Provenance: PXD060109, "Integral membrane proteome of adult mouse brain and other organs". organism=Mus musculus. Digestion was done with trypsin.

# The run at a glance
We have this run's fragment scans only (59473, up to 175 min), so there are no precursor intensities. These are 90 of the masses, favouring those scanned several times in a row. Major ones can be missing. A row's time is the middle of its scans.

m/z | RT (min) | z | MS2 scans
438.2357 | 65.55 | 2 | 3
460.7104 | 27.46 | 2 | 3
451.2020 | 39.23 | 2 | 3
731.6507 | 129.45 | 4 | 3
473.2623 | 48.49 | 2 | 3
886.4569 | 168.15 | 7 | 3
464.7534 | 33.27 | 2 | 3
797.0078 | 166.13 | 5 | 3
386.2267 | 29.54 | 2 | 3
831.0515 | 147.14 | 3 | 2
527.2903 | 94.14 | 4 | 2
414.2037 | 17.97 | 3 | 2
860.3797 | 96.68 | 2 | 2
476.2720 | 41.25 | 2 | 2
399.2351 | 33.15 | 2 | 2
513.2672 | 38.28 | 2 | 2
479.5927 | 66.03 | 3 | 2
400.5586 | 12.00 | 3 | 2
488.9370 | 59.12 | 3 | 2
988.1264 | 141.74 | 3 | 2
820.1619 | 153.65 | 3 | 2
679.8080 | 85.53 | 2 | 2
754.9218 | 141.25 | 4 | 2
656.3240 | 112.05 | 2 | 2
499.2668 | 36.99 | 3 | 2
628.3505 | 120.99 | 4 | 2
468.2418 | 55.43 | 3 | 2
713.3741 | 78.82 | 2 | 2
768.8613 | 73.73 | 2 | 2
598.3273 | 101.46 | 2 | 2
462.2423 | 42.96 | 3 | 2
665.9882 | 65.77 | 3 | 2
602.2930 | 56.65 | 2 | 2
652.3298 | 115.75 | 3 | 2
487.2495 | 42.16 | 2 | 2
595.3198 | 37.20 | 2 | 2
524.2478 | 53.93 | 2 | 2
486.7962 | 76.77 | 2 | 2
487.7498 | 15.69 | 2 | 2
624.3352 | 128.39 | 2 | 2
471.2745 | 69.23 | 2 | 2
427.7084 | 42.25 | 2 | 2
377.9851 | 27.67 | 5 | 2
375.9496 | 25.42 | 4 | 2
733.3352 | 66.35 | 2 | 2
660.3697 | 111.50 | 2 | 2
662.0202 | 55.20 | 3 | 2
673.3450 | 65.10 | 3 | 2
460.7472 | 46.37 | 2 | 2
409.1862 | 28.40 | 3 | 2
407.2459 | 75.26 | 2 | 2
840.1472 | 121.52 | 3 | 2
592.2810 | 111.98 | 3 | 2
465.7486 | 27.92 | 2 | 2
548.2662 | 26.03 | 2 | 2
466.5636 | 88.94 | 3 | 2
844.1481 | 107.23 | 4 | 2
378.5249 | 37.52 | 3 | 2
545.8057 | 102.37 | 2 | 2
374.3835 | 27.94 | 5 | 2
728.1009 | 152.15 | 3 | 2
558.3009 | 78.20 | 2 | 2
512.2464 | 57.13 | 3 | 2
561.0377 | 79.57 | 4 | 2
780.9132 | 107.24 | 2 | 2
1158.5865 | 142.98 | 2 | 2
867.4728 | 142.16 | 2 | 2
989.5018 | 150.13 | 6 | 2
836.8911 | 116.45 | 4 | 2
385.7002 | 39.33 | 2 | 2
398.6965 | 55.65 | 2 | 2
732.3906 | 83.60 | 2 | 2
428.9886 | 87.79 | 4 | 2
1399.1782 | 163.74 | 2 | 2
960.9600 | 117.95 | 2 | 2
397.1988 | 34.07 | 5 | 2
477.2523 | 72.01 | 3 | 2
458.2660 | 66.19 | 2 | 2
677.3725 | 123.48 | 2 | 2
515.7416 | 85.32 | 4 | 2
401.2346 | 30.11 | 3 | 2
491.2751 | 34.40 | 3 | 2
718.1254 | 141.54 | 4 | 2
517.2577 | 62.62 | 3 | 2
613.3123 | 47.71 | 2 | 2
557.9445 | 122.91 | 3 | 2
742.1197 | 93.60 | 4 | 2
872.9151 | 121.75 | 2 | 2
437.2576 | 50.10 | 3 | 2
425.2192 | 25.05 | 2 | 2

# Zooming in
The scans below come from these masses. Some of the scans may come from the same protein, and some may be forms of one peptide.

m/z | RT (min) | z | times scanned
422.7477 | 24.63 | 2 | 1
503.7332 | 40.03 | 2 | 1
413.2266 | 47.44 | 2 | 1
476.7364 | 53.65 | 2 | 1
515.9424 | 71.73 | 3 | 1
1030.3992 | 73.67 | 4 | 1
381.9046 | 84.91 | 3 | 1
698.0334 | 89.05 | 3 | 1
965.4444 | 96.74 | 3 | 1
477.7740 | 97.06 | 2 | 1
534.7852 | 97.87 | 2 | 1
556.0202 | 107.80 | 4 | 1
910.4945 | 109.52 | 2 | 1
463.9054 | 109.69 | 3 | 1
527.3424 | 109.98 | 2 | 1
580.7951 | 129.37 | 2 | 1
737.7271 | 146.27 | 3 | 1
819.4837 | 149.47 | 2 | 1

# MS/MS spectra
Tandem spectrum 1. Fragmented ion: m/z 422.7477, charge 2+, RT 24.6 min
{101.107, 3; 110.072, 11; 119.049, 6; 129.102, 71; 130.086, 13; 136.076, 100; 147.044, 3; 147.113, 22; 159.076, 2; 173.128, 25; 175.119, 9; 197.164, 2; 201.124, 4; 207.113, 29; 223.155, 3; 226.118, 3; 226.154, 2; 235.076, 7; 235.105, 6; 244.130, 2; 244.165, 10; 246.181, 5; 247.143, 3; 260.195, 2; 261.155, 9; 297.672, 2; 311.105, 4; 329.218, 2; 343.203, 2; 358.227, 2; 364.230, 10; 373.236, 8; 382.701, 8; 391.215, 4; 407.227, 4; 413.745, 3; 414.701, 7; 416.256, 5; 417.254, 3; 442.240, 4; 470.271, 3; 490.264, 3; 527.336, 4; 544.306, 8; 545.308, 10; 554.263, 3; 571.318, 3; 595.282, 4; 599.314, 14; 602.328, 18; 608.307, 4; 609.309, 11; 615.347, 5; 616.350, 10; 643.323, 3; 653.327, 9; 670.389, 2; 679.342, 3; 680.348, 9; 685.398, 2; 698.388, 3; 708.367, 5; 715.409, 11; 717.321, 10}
Fragment matches: no ion series assigned
Match: no peptide assigned

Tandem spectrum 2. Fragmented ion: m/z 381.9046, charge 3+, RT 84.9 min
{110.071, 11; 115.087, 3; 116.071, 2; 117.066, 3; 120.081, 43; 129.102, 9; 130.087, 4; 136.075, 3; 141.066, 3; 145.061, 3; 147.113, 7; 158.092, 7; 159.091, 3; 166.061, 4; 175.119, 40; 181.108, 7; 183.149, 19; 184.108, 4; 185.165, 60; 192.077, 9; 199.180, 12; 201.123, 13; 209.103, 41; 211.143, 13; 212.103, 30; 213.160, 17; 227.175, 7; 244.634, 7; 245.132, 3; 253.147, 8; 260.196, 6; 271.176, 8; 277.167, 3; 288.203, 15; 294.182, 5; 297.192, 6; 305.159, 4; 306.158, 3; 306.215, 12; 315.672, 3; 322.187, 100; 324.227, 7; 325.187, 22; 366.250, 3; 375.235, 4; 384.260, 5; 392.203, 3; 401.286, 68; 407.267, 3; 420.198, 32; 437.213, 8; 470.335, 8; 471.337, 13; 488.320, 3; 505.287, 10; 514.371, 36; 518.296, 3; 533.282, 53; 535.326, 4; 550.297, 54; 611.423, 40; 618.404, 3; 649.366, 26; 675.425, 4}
Fragment matches:
110.071,immonium H
158.092,y_1-NH3
175.119,y_1
181.108,a_2
209.103,b_2
271.176,y_2-NH3
288.203,y_2
306.158,b_3
306.215,y_5 2+
315.672,b_6 2+
324.227,LPI internal
325.187,PNL internal
384.260,y_3-NH3
392.203,a_4
401.286,y_3
420.198,b_4
505.287,a_5
514.371,y_4
533.282,b_5
535.326,PNLPI internal
611.423,y_5
Match: AHPNLPILIR
Chance of being right: 99%
Source protein: NADH dehydrogenase [ubiquinone] 1 alpha subcomplex subunit 2 (Ndufa2, Q9CQ75)

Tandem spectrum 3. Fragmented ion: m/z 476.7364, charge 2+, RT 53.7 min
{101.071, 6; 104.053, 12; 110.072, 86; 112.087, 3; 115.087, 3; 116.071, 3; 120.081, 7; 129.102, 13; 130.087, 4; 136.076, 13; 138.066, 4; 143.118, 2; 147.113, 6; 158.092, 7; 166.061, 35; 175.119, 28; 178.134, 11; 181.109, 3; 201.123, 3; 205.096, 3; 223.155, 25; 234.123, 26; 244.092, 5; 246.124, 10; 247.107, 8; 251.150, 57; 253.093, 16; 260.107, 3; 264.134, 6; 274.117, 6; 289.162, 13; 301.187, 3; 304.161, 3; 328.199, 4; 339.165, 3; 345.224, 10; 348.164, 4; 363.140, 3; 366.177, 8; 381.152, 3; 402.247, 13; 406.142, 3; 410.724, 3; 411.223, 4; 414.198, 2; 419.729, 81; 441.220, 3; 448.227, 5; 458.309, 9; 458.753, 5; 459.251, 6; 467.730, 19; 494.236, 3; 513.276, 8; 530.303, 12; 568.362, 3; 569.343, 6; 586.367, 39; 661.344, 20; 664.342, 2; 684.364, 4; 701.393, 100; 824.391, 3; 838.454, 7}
Fragment matches:
101.071,a_1
104.053,immonium M
112.087,immonium R-NH3
136.076,immonium Y
158.092,y_1-NH3
175.119,y_1
264.134,a_2
274.117,b_2-H2O
289.162,y_3
402.247,y_4
406.142,b_3-NH3
467.730,parent-H2O 2+
513.276,y_5-NH3
530.303,y_5
661.344,y_6
Match: QYMQLGGR
Chance of being right: 99%
Source protein: Surfeit locus protein 4 (Surf4, Q64310)

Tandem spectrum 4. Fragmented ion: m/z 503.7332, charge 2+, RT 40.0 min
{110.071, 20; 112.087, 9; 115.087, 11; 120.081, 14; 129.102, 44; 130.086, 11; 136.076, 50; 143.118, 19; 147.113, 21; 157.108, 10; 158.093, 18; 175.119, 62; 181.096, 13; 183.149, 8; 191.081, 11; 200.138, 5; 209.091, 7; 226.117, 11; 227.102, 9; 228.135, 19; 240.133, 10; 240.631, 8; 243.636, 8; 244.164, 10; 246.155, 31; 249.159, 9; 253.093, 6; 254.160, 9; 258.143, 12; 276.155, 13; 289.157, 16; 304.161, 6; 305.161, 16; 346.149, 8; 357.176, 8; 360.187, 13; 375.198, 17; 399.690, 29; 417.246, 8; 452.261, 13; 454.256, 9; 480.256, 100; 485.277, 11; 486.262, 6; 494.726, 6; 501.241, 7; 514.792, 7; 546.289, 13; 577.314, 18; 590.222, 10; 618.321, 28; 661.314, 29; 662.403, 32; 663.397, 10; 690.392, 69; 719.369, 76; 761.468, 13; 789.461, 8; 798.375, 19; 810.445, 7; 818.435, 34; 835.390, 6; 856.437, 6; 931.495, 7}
Fragment matches:
110.071,immonium H
112.087,immonium R-NH3
157.108,y_1-H2O
158.093,y_1-NH3
175.119,y_1
181.096,a_2
191.081,b_2-H2O
209.091,b_2
304.161,y_2
346.149,b_3
399.690,y_6 2+
417.246,y_3
494.726,parent-H2O 2+
546.289,y_4
590.222,b_5
661.314,y_5
798.375,y_6
Match: (pyro)-QPHDELER
Chance of being right: 99%
Source protein: Endosomal/lysosomal proton channel TMEM175 (Tmem175, Q9CXY1)
Likely interfering peptide: RPPEPLVTDKEAR (3+), giving y_2 246.155, b_2 254.160, y_3 375.198, b_4 480.256, y_5 618.321, b_6 690.392, y_6 719.369, b_7 789.461, y_7 818.435

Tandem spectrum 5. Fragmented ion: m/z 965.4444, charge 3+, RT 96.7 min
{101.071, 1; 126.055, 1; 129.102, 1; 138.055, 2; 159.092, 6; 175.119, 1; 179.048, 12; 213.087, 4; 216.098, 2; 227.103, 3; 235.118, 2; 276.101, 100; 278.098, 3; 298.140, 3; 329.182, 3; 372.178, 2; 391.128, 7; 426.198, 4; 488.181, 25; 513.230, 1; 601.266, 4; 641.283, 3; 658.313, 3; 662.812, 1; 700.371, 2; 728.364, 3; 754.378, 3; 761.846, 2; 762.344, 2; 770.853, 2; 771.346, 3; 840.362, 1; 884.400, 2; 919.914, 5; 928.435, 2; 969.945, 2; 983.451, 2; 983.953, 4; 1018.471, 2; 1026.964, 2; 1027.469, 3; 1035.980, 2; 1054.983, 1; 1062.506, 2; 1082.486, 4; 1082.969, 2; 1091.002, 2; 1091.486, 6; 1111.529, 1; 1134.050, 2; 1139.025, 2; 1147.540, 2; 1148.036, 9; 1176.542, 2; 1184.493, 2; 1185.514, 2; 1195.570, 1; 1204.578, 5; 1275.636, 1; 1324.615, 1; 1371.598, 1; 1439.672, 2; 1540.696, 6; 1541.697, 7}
Fragment matches:
101.071,immonium Q
159.092,immonium W
179.048,y_1
213.087,PD internal
216.098,QS internal
227.103,EP internal
235.118,PH internal
276.101,y_2
298.140,PEA internal
329.182,SQL internal
372.178,PHH internal
391.128,y_3
426.198,PEAQ internal
488.181,y_4
513.230,PEAQS internal
601.266,y_5
662.812,b_11 2+
700.371,a_6
728.364,b_6
761.846,b_13-H2O 2+
762.344,b_13-NH3 2+
770.853,b_13 2+
983.451,b_17 2+
983.953,b_17 2+ isotope
1026.964,b_18 2+
1027.469,b_18 2+ isotope
1082.486,b_19-NH3 2+
1091.002,b_19 2+
1139.025,b_20-NH3 2+
1147.540,b_20 2+
1195.570,b_21-NH3 2+
1324.615,b_11
1540.696,b_13
1541.697,b_13 isotope
Match: GLWPHHPQQDQSEPEAQSQLLPDPC(cam)
Chance of being right: 90%
Source protein: Endosomal/lysosomal proton channel TMEM175 (Tmem175, Q9CXY1)

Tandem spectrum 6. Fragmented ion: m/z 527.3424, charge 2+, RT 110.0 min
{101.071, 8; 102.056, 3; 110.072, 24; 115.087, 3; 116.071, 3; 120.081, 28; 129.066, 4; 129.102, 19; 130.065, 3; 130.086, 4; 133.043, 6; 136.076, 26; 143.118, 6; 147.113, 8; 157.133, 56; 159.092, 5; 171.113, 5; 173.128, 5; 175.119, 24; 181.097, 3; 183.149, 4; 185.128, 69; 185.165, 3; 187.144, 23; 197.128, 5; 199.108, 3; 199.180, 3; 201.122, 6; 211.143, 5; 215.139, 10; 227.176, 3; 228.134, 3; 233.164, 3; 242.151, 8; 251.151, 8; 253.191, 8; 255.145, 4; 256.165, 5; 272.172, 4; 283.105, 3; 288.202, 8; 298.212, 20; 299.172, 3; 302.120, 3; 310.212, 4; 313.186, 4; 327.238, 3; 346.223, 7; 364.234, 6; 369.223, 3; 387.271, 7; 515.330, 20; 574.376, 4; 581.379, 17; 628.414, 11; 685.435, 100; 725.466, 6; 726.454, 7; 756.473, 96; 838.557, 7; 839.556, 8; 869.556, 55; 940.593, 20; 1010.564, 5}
Fragment matches:
101.071,immonium Q
129.066,AG internal
143.118,GL-CO internal
157.133,a_2
171.113,GL internal
175.119,y_1
185.128,b_2
228.134,QV internal
242.151,LQ internal
256.165,ALA internal
288.202,y_2
298.212,b_3
299.172,GLQ internal
313.186,ALAG internal
387.271,y_3
515.330,y_4
628.414,y_5
685.435,y_6
756.473,y_7
869.556,y_8
940.593,y_9
Match: LALAGLQVLR
Chance of being right: 99%
Source protein: Endosomal/lysosomal proton channel TMEM175 (Tmem175, Q9CXY1)

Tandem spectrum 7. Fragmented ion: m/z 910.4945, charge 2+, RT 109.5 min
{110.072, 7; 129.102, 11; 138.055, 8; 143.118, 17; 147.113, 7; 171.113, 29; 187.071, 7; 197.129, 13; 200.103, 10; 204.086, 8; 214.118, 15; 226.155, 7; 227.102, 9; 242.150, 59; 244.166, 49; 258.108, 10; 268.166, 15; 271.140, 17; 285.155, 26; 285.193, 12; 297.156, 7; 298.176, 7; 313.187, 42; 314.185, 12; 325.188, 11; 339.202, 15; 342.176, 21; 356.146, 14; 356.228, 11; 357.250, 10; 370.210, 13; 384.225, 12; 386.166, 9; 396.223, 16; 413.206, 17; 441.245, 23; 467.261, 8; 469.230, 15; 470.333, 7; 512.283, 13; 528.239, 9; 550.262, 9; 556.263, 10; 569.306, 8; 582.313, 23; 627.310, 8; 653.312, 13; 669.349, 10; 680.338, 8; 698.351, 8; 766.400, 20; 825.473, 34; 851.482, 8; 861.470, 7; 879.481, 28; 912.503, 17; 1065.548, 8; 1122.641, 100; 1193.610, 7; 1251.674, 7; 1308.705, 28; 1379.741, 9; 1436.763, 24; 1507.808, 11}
Fragment matches:
129.102,y_1-H2O
143.118,a_2
147.113,y_1
171.113,b_2
187.071,GE internal
200.103,AAG internal
214.118,AAA internal
226.155,y_2-H2O
227.102,EP internal
242.150,b_3
244.166,y_2
258.108,AGE internal
271.140,AAAG internal
285.193,a_4
298.176,PLS internal
313.187,b_4
356.146,PEE internal
356.228,a_5
357.250,y_3
384.225,b_5
441.245,b_6
469.230,PEEL internal
470.333,y_4
512.283,b_7
569.306,b_8
582.313,PEELL internal
653.312,PLSPEE internal
680.338,b_9-H2O
698.351,b_9
825.473,y_7
912.503,y_8
1122.641,y_10
1251.674,y_11
1308.705,y_12
1379.741,y_13
1436.763,y_14
1507.808,y_15
Match: AVAAAGAGEPLSPEELLPK
Chance of being right: 99%
Source protein: Mitochondrial import receptor subunit TOM22 homolog (Tomm22, Q9CPQ3)

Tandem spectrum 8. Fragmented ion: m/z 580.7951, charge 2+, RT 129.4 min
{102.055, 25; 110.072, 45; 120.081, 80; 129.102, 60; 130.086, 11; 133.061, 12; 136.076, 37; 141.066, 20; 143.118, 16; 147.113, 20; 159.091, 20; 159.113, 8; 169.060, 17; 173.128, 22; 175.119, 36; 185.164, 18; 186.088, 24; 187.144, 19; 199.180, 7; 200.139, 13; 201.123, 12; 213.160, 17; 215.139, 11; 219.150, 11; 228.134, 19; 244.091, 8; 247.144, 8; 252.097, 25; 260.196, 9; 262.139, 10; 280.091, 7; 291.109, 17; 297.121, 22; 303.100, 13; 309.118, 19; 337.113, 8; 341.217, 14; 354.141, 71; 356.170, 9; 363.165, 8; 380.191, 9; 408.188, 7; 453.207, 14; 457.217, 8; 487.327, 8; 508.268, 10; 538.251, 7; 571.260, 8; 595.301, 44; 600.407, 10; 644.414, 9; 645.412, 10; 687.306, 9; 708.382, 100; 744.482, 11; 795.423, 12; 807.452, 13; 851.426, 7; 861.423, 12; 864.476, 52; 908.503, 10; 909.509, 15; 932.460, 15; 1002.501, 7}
Fragment matches: no ion series assigned
Match: none found

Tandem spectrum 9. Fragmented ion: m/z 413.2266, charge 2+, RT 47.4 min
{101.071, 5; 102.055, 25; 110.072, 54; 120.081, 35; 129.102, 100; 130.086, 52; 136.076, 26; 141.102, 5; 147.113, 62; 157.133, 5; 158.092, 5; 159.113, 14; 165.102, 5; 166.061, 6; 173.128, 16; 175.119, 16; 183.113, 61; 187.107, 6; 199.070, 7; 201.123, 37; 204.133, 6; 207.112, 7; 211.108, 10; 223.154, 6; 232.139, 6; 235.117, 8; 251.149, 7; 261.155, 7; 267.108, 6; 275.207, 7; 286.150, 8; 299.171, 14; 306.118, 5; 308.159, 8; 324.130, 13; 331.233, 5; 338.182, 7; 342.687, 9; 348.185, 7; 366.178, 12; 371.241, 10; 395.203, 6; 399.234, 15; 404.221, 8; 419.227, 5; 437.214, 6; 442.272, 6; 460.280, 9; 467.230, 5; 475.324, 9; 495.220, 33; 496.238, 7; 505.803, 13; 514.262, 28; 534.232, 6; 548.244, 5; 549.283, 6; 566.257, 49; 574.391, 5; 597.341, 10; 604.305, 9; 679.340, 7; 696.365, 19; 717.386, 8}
Fragment matches:
102.055,immonium E
110.072,immonium H
129.102,y_1-H2O
130.086,y_1-NH3
147.113,y_1
201.123,a_2
211.108,b_2-H2O
299.171,y_5 2+
331.233,y_3
338.182,a_3
366.178,b_3
404.221,parent-H2O 2+
460.280,y_4
495.220,b_4
548.244,b_5-H2O
566.257,b_5
597.341,y_5
679.340,b_6
Match: DIHEALK
Chance of being right: 98%
Source protein: Olfactory receptor (Or11i1, Q8VFC3)

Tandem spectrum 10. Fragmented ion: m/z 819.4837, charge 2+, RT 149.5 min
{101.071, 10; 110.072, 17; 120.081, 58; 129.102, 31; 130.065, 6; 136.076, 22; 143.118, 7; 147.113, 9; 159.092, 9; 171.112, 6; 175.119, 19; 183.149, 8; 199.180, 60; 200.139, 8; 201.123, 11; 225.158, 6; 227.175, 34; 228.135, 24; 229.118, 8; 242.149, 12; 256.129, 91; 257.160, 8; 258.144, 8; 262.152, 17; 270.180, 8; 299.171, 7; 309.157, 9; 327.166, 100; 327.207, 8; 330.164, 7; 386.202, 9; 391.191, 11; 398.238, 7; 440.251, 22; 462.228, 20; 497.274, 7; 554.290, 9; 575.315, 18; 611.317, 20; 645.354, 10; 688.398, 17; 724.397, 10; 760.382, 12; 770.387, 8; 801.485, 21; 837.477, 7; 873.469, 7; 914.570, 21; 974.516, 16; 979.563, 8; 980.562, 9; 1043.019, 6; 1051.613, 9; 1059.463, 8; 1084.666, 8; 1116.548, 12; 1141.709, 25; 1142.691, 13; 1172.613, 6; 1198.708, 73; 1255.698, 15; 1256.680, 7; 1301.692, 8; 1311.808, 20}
Fragment matches:
143.118,LG-CO internal
171.112,LG internal
175.119,y_1
199.180,LL-CO internal
227.175,LL internal
228.135,a_2
242.149,ALG internal
256.129,b_2
262.152,y_2
299.171,a_3
309.157,b_3-H2O
327.166,b_3
391.191,y_3
440.251,b_4
462.228,y_4
497.274,b_5
554.290,b_6
575.315,y_5
611.317,b_7
688.398,y_6
724.397,b_8
801.485,y_7
837.477,b_9
914.570,y_8
1084.666,y_10
1141.709,y_11
1198.708,y_12
1311.808,y_13
Match: (fo)-NLALGGGLLLLLAESR
Chance of being right: 90%
Source protein: Surfeit locus protein 4 (Surf4, Q64310)

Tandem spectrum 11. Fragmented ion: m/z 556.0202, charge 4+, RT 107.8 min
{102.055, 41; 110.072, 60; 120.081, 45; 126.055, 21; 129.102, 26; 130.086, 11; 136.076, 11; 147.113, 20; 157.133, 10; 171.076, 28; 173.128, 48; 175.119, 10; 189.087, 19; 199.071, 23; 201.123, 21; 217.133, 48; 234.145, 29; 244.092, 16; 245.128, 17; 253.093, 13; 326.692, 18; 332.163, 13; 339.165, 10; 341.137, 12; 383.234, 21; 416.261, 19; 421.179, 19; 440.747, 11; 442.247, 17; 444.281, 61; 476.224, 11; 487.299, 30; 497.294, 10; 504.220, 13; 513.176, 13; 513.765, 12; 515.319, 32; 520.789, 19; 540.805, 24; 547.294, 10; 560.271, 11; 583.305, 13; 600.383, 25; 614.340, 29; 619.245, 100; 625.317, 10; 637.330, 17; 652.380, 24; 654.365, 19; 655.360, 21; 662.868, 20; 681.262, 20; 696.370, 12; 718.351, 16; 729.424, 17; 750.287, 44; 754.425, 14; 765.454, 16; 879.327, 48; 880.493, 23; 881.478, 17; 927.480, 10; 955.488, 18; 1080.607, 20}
Fragment matches:
102.055,a_1
110.072,immonium H
120.081,immonium F
129.102,y_1-H2O
130.086,y_1-NH3
147.113,y_1
173.128,SI-CO internal
189.087,a_2
199.071,b_2-H2O
201.123,SI internal
217.133,PF-CO internal
234.145,y_2
245.128,PF internal
253.093,HD internal
326.692,y_6 2+
332.163,PFS internal
383.234,y_7 2+
440.747,y_8 2+
442.247,y_12 3+
444.281,y_4
497.294,y_9 2+
504.220,b_5-H2O
513.176,HDME internal
515.319,y_5
540.805,y_10 2+
560.271,PFSID internal
614.340,y_11 2+
619.245,b_6-H2O
652.380,y_6
662.868,y_12 2+
681.262,PAHDME internal
750.287,b_7-H2O
765.454,y_7
879.327,b_8-H2O
880.493,y_8
1080.607,y_10
Match: ESPAHDMEPFSIDLHAPLSK
Chance of being right: 99%
Source protein: Endosomal/lysosomal proton channel TMEM175 (Tmem175, Q9CXY1)

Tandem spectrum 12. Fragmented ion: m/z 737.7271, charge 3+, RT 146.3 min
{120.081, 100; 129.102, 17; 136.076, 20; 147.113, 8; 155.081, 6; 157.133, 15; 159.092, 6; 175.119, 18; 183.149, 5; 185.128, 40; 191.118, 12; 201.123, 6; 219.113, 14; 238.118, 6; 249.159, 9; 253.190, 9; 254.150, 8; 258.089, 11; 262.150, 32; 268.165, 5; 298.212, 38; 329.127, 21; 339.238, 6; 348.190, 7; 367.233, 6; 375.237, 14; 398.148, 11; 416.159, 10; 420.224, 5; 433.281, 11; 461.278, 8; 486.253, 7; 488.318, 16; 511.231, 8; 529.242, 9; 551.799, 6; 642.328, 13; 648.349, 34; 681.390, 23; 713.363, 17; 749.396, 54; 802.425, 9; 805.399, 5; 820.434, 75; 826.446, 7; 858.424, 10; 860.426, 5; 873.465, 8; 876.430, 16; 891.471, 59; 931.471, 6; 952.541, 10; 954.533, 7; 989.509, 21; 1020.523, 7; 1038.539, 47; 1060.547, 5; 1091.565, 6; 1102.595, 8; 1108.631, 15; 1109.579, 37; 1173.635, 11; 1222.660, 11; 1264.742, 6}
Fragment matches:
120.081,immonium F
136.076,immonium Y
157.133,a_2
175.119,y_1
185.128,b_2
191.118,AF-CO internal
201.123,SL internal
219.113,AF internal
258.089,PC(cam) internal
262.150,y_2
298.212,b_3
329.127,PC(cam)A internal
348.190,ALY internal
375.237,y_3
416.159,PC(cam)AS internal
433.281,a_4
461.278,b_4
488.318,y_4
529.242,PC(cam)ASL internal
642.328,PC(cam)ASLL internal
648.349,y_5
749.396,y_6
802.425,y_7-H2O
820.434,y_7
858.424,b_8-H2O
873.465,y_8-H2O
876.430,b_8
891.471,y_8
989.509,b_9
1020.523,y_9-H2O
1038.539,y_9
1091.565,y_10-H2O
1102.595,b_10
1109.579,y_10
1173.635,b_11
1222.660,y_11
Match: LALYPC(cam)ASLLAFAATC(cam)LLSR
Chance of being right: 99%
Source protein: Endosomal/lysosomal proton channel TMEM175 (Tmem175, Q9CXY1)

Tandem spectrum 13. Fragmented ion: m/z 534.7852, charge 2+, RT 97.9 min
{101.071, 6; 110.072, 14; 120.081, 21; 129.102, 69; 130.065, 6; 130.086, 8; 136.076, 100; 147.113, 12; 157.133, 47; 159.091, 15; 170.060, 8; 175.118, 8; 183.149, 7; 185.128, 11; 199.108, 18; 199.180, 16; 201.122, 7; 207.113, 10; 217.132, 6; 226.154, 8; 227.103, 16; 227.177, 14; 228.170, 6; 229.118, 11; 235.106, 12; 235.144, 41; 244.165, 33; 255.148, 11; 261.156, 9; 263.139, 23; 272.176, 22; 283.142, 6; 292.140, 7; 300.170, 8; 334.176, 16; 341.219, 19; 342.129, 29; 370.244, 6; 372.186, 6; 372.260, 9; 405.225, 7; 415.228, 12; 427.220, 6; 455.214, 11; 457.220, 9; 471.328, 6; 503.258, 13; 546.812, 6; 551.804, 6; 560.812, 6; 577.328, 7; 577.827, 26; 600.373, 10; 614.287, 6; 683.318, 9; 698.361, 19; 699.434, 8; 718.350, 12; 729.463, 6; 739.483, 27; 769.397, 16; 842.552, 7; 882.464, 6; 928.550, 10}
Fragment matches:
129.102,y_1-H2O
130.086,y_1-NH3
147.113,y_1
159.091,immonium W
261.156,y_2
272.176,a_2
300.170,b_2
415.228,y_4
698.361,y_6
769.397,y_7
Match: WLAPWGPNK
Chance of being right: 90%
Source protein: Protein wntless homolog (Wls, Q6DID7)

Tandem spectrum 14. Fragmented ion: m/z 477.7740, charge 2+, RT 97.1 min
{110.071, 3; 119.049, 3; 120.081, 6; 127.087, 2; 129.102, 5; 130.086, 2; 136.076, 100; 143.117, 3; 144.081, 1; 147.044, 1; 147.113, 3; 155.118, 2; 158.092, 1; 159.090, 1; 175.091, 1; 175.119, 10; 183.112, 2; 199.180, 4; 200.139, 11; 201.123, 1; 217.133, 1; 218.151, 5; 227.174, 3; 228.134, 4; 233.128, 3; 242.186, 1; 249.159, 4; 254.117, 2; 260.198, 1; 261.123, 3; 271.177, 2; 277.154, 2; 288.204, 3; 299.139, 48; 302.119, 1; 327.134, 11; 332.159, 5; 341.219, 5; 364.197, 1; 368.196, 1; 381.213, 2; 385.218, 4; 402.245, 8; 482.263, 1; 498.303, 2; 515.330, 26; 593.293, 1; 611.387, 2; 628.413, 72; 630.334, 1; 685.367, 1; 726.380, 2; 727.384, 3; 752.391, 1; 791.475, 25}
Fragment matches:
136.076,immonium Y
158.092,y_1-NH3
175.119,y_1
199.180,LL-CO internal
200.139,LN-CO internal
227.174,LL internal
228.134,LN internal
249.159,YL-CO internal
271.177,y_2-NH3
277.154,YL internal
288.204,y_2
299.139,a_2
327.134,b_2
341.219,LLN internal
385.218,y_3-NH3
402.245,y_3
498.303,y_4-NH3
515.330,y_4
611.387,y_5-NH3
628.413,y_5
791.475,y_6
Match: YYLLNIR
Chance of being right: 99%
Source protein: Protein wntless homolog (Wls, Q6DID7)

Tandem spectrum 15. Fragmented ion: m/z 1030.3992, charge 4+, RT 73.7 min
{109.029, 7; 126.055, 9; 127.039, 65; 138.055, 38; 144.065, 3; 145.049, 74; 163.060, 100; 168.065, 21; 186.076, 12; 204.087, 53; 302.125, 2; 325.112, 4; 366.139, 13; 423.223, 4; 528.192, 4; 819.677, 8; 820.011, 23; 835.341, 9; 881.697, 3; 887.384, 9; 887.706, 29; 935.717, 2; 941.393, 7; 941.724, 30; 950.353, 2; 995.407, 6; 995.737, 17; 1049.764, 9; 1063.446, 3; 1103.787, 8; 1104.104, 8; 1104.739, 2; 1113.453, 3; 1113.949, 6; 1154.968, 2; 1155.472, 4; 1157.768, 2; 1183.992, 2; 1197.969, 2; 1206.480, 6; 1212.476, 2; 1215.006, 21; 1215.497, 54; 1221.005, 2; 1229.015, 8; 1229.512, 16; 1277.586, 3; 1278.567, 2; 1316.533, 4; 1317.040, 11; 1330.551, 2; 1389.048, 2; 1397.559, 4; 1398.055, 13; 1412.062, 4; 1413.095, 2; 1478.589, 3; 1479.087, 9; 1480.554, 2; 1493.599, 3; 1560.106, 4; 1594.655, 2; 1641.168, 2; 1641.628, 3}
Fragment matches: no ion series assigned
Match: not identified

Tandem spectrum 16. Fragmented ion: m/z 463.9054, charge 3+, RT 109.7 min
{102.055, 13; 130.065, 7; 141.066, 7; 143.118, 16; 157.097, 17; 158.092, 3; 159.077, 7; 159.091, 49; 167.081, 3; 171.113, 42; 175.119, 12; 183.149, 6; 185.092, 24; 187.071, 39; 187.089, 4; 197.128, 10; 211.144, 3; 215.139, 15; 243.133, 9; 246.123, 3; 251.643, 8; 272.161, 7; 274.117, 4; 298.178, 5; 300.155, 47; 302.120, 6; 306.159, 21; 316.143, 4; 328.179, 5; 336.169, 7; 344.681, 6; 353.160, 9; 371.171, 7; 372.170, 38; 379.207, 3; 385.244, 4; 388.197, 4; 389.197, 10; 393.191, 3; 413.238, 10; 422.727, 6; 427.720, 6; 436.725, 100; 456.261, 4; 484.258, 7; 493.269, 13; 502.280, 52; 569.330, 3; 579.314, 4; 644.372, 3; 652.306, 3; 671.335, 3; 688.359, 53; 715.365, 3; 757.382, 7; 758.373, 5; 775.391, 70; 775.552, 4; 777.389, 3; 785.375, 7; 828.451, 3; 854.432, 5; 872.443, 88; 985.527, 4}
Fragment matches: no ion series assigned
Match: unknown

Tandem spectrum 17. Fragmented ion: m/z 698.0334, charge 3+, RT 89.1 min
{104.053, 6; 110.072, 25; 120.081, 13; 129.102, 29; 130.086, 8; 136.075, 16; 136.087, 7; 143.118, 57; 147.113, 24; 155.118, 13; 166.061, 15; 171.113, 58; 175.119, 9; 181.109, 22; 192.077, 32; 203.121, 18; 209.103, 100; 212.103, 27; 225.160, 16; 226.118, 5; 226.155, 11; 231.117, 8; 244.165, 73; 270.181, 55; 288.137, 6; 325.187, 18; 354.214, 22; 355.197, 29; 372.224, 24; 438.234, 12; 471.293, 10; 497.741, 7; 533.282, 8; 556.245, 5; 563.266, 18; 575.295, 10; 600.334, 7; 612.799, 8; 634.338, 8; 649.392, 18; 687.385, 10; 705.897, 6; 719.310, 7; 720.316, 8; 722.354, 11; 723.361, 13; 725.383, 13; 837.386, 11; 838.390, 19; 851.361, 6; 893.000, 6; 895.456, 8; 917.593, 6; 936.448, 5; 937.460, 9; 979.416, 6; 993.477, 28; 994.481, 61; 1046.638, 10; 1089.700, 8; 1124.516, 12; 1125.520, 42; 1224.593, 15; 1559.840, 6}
Fragment matches:
110.072,immonium H
129.102,y_1-H2O
130.086,y_1-NH3
147.113,y_1
181.109,a_2
209.103,b_2
226.155,y_2-H2O
244.165,y_2
325.187,PNL internal
354.214,y_3-H2O
355.197,y_3-NH3
372.224,y_3
471.293,y_4
533.282,b_5
600.334,y_5
723.361,y_12-NH3 2+
Match: AHPNLPILIREC(triox)SEVQPK
Chance of being right: 35%
Source protein: NADH dehydrogenase [ubiquinone] 1 alpha subcomplex subunit 2 (Ndufa2, Q9CQ75), if the peptide is right

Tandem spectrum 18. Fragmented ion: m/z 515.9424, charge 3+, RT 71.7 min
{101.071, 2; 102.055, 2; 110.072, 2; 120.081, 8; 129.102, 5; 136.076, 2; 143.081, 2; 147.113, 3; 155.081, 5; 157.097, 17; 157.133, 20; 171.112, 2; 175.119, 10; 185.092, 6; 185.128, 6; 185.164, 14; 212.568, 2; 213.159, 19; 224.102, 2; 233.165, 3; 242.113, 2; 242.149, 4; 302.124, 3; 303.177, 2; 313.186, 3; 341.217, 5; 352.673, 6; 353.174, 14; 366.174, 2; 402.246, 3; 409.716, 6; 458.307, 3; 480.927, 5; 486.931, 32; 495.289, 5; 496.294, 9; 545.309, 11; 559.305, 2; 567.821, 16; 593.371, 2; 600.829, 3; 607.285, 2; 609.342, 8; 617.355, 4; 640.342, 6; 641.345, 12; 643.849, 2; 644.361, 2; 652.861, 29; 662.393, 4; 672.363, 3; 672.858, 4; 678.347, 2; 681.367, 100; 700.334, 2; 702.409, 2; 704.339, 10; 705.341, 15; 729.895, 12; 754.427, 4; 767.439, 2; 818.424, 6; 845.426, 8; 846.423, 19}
Fragment matches:
101.071,immonium Q
120.081,immonium F
155.081,PG internal
157.097,a_2
175.119,y_1
185.092,b_2
185.164,IV-CO internal
213.159,IV internal
224.102,b_3-H2O
242.113,b_3
303.177,y_2
341.217,IVQ internal
402.246,y_3
486.931,y_13 3+
545.309,y_9 2+
600.829,y_10-NH3 2+
609.342,y_10 2+
643.849,y_11-H2O 2+
652.861,y_11 2+
662.393,y_5
672.363,y_12-H2O 2+
672.858,y_12-NH3 2+
681.367,y_12 2+
729.895,y_13 2+
Match: SPGSQGVRDFIVQR
Chance of being right: 99%
Source protein: NADH dehydrogenase [ubiquinone] 1 alpha subcomplex subunit 2 (Ndufa2, Q9CQ75)
Likely interfering peptide: AAVAVPNRPPDAVLR (3+), giving b_2 143.081, b_3 242.149, b_4 313.186, y_4 458.307, y_7 767.439

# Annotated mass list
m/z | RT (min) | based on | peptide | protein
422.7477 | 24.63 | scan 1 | unknown | -
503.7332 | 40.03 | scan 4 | (pyro)-QPHDELER | Tmem175
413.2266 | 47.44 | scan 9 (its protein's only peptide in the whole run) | DIHEALK | Or11i1 (rests on one peptide)
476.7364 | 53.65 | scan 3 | QYMQLGGR | Surf4
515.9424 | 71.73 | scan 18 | SPGSQGVRDFIVQR | Ndufa2
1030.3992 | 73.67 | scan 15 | unknown | -
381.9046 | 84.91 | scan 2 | AHPNLPILIR | Ndufa2
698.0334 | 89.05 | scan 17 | AHPNLPILIREC(triox)SEVQPK (only a guess) | Ndufa2, if the peptide is right
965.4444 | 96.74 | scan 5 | GLWPHHPQQDQSEPEAQSQLLPDPC(cam) | Tmem175
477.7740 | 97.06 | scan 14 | YYLLNIR | Wls
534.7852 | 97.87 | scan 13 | WLAPWGPNK | Wls
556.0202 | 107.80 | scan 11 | ESPAHDMEPFSIDLHAPLSK | Tmem175
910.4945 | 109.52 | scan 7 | AVAAAGAGEPLSPEELLPK | Tomm22
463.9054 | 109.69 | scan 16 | unknown | -
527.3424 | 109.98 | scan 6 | LALAGLQVLR | Tmem175
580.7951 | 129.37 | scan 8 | unknown | -
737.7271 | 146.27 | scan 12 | LALYPC(cam)ASLLAFAATC(cam)LLSR | Tmem175
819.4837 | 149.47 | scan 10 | (fo)-NLALGGGLLLLLAESR | Surf4

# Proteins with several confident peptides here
- Scans 2 and 18: 2 peptides of NADH dehydrogenase [ubiquinone] 1 alpha subcomplex subunit 2 (Ndufa2, Q9CQ75). These scans cover residues 27-40 and 47-56 of its 99 residues. Scan 17 may belong here too.
- Scans 3 and 10: 2 peptides of Surfeit locus protein 4 (Surf4, Q64310). These scans cover residues 120-135 and 155-162 of its 269 residues.
- Scans 4, 5, 6, 11 and 12: 5 peptides of Endosomal/lysosomal proton channel TMEM175 (Tmem175, Q9CXY1). These scans cover residues 236-255, 365-372, 420-439 and 465-499 of its 499 residues.
- Scans 13 and 14: 2 peptides of Protein wntless homolog (Wls, Q6DID7). These scans cover residues 62-70 and 194-200 of its 541 residues.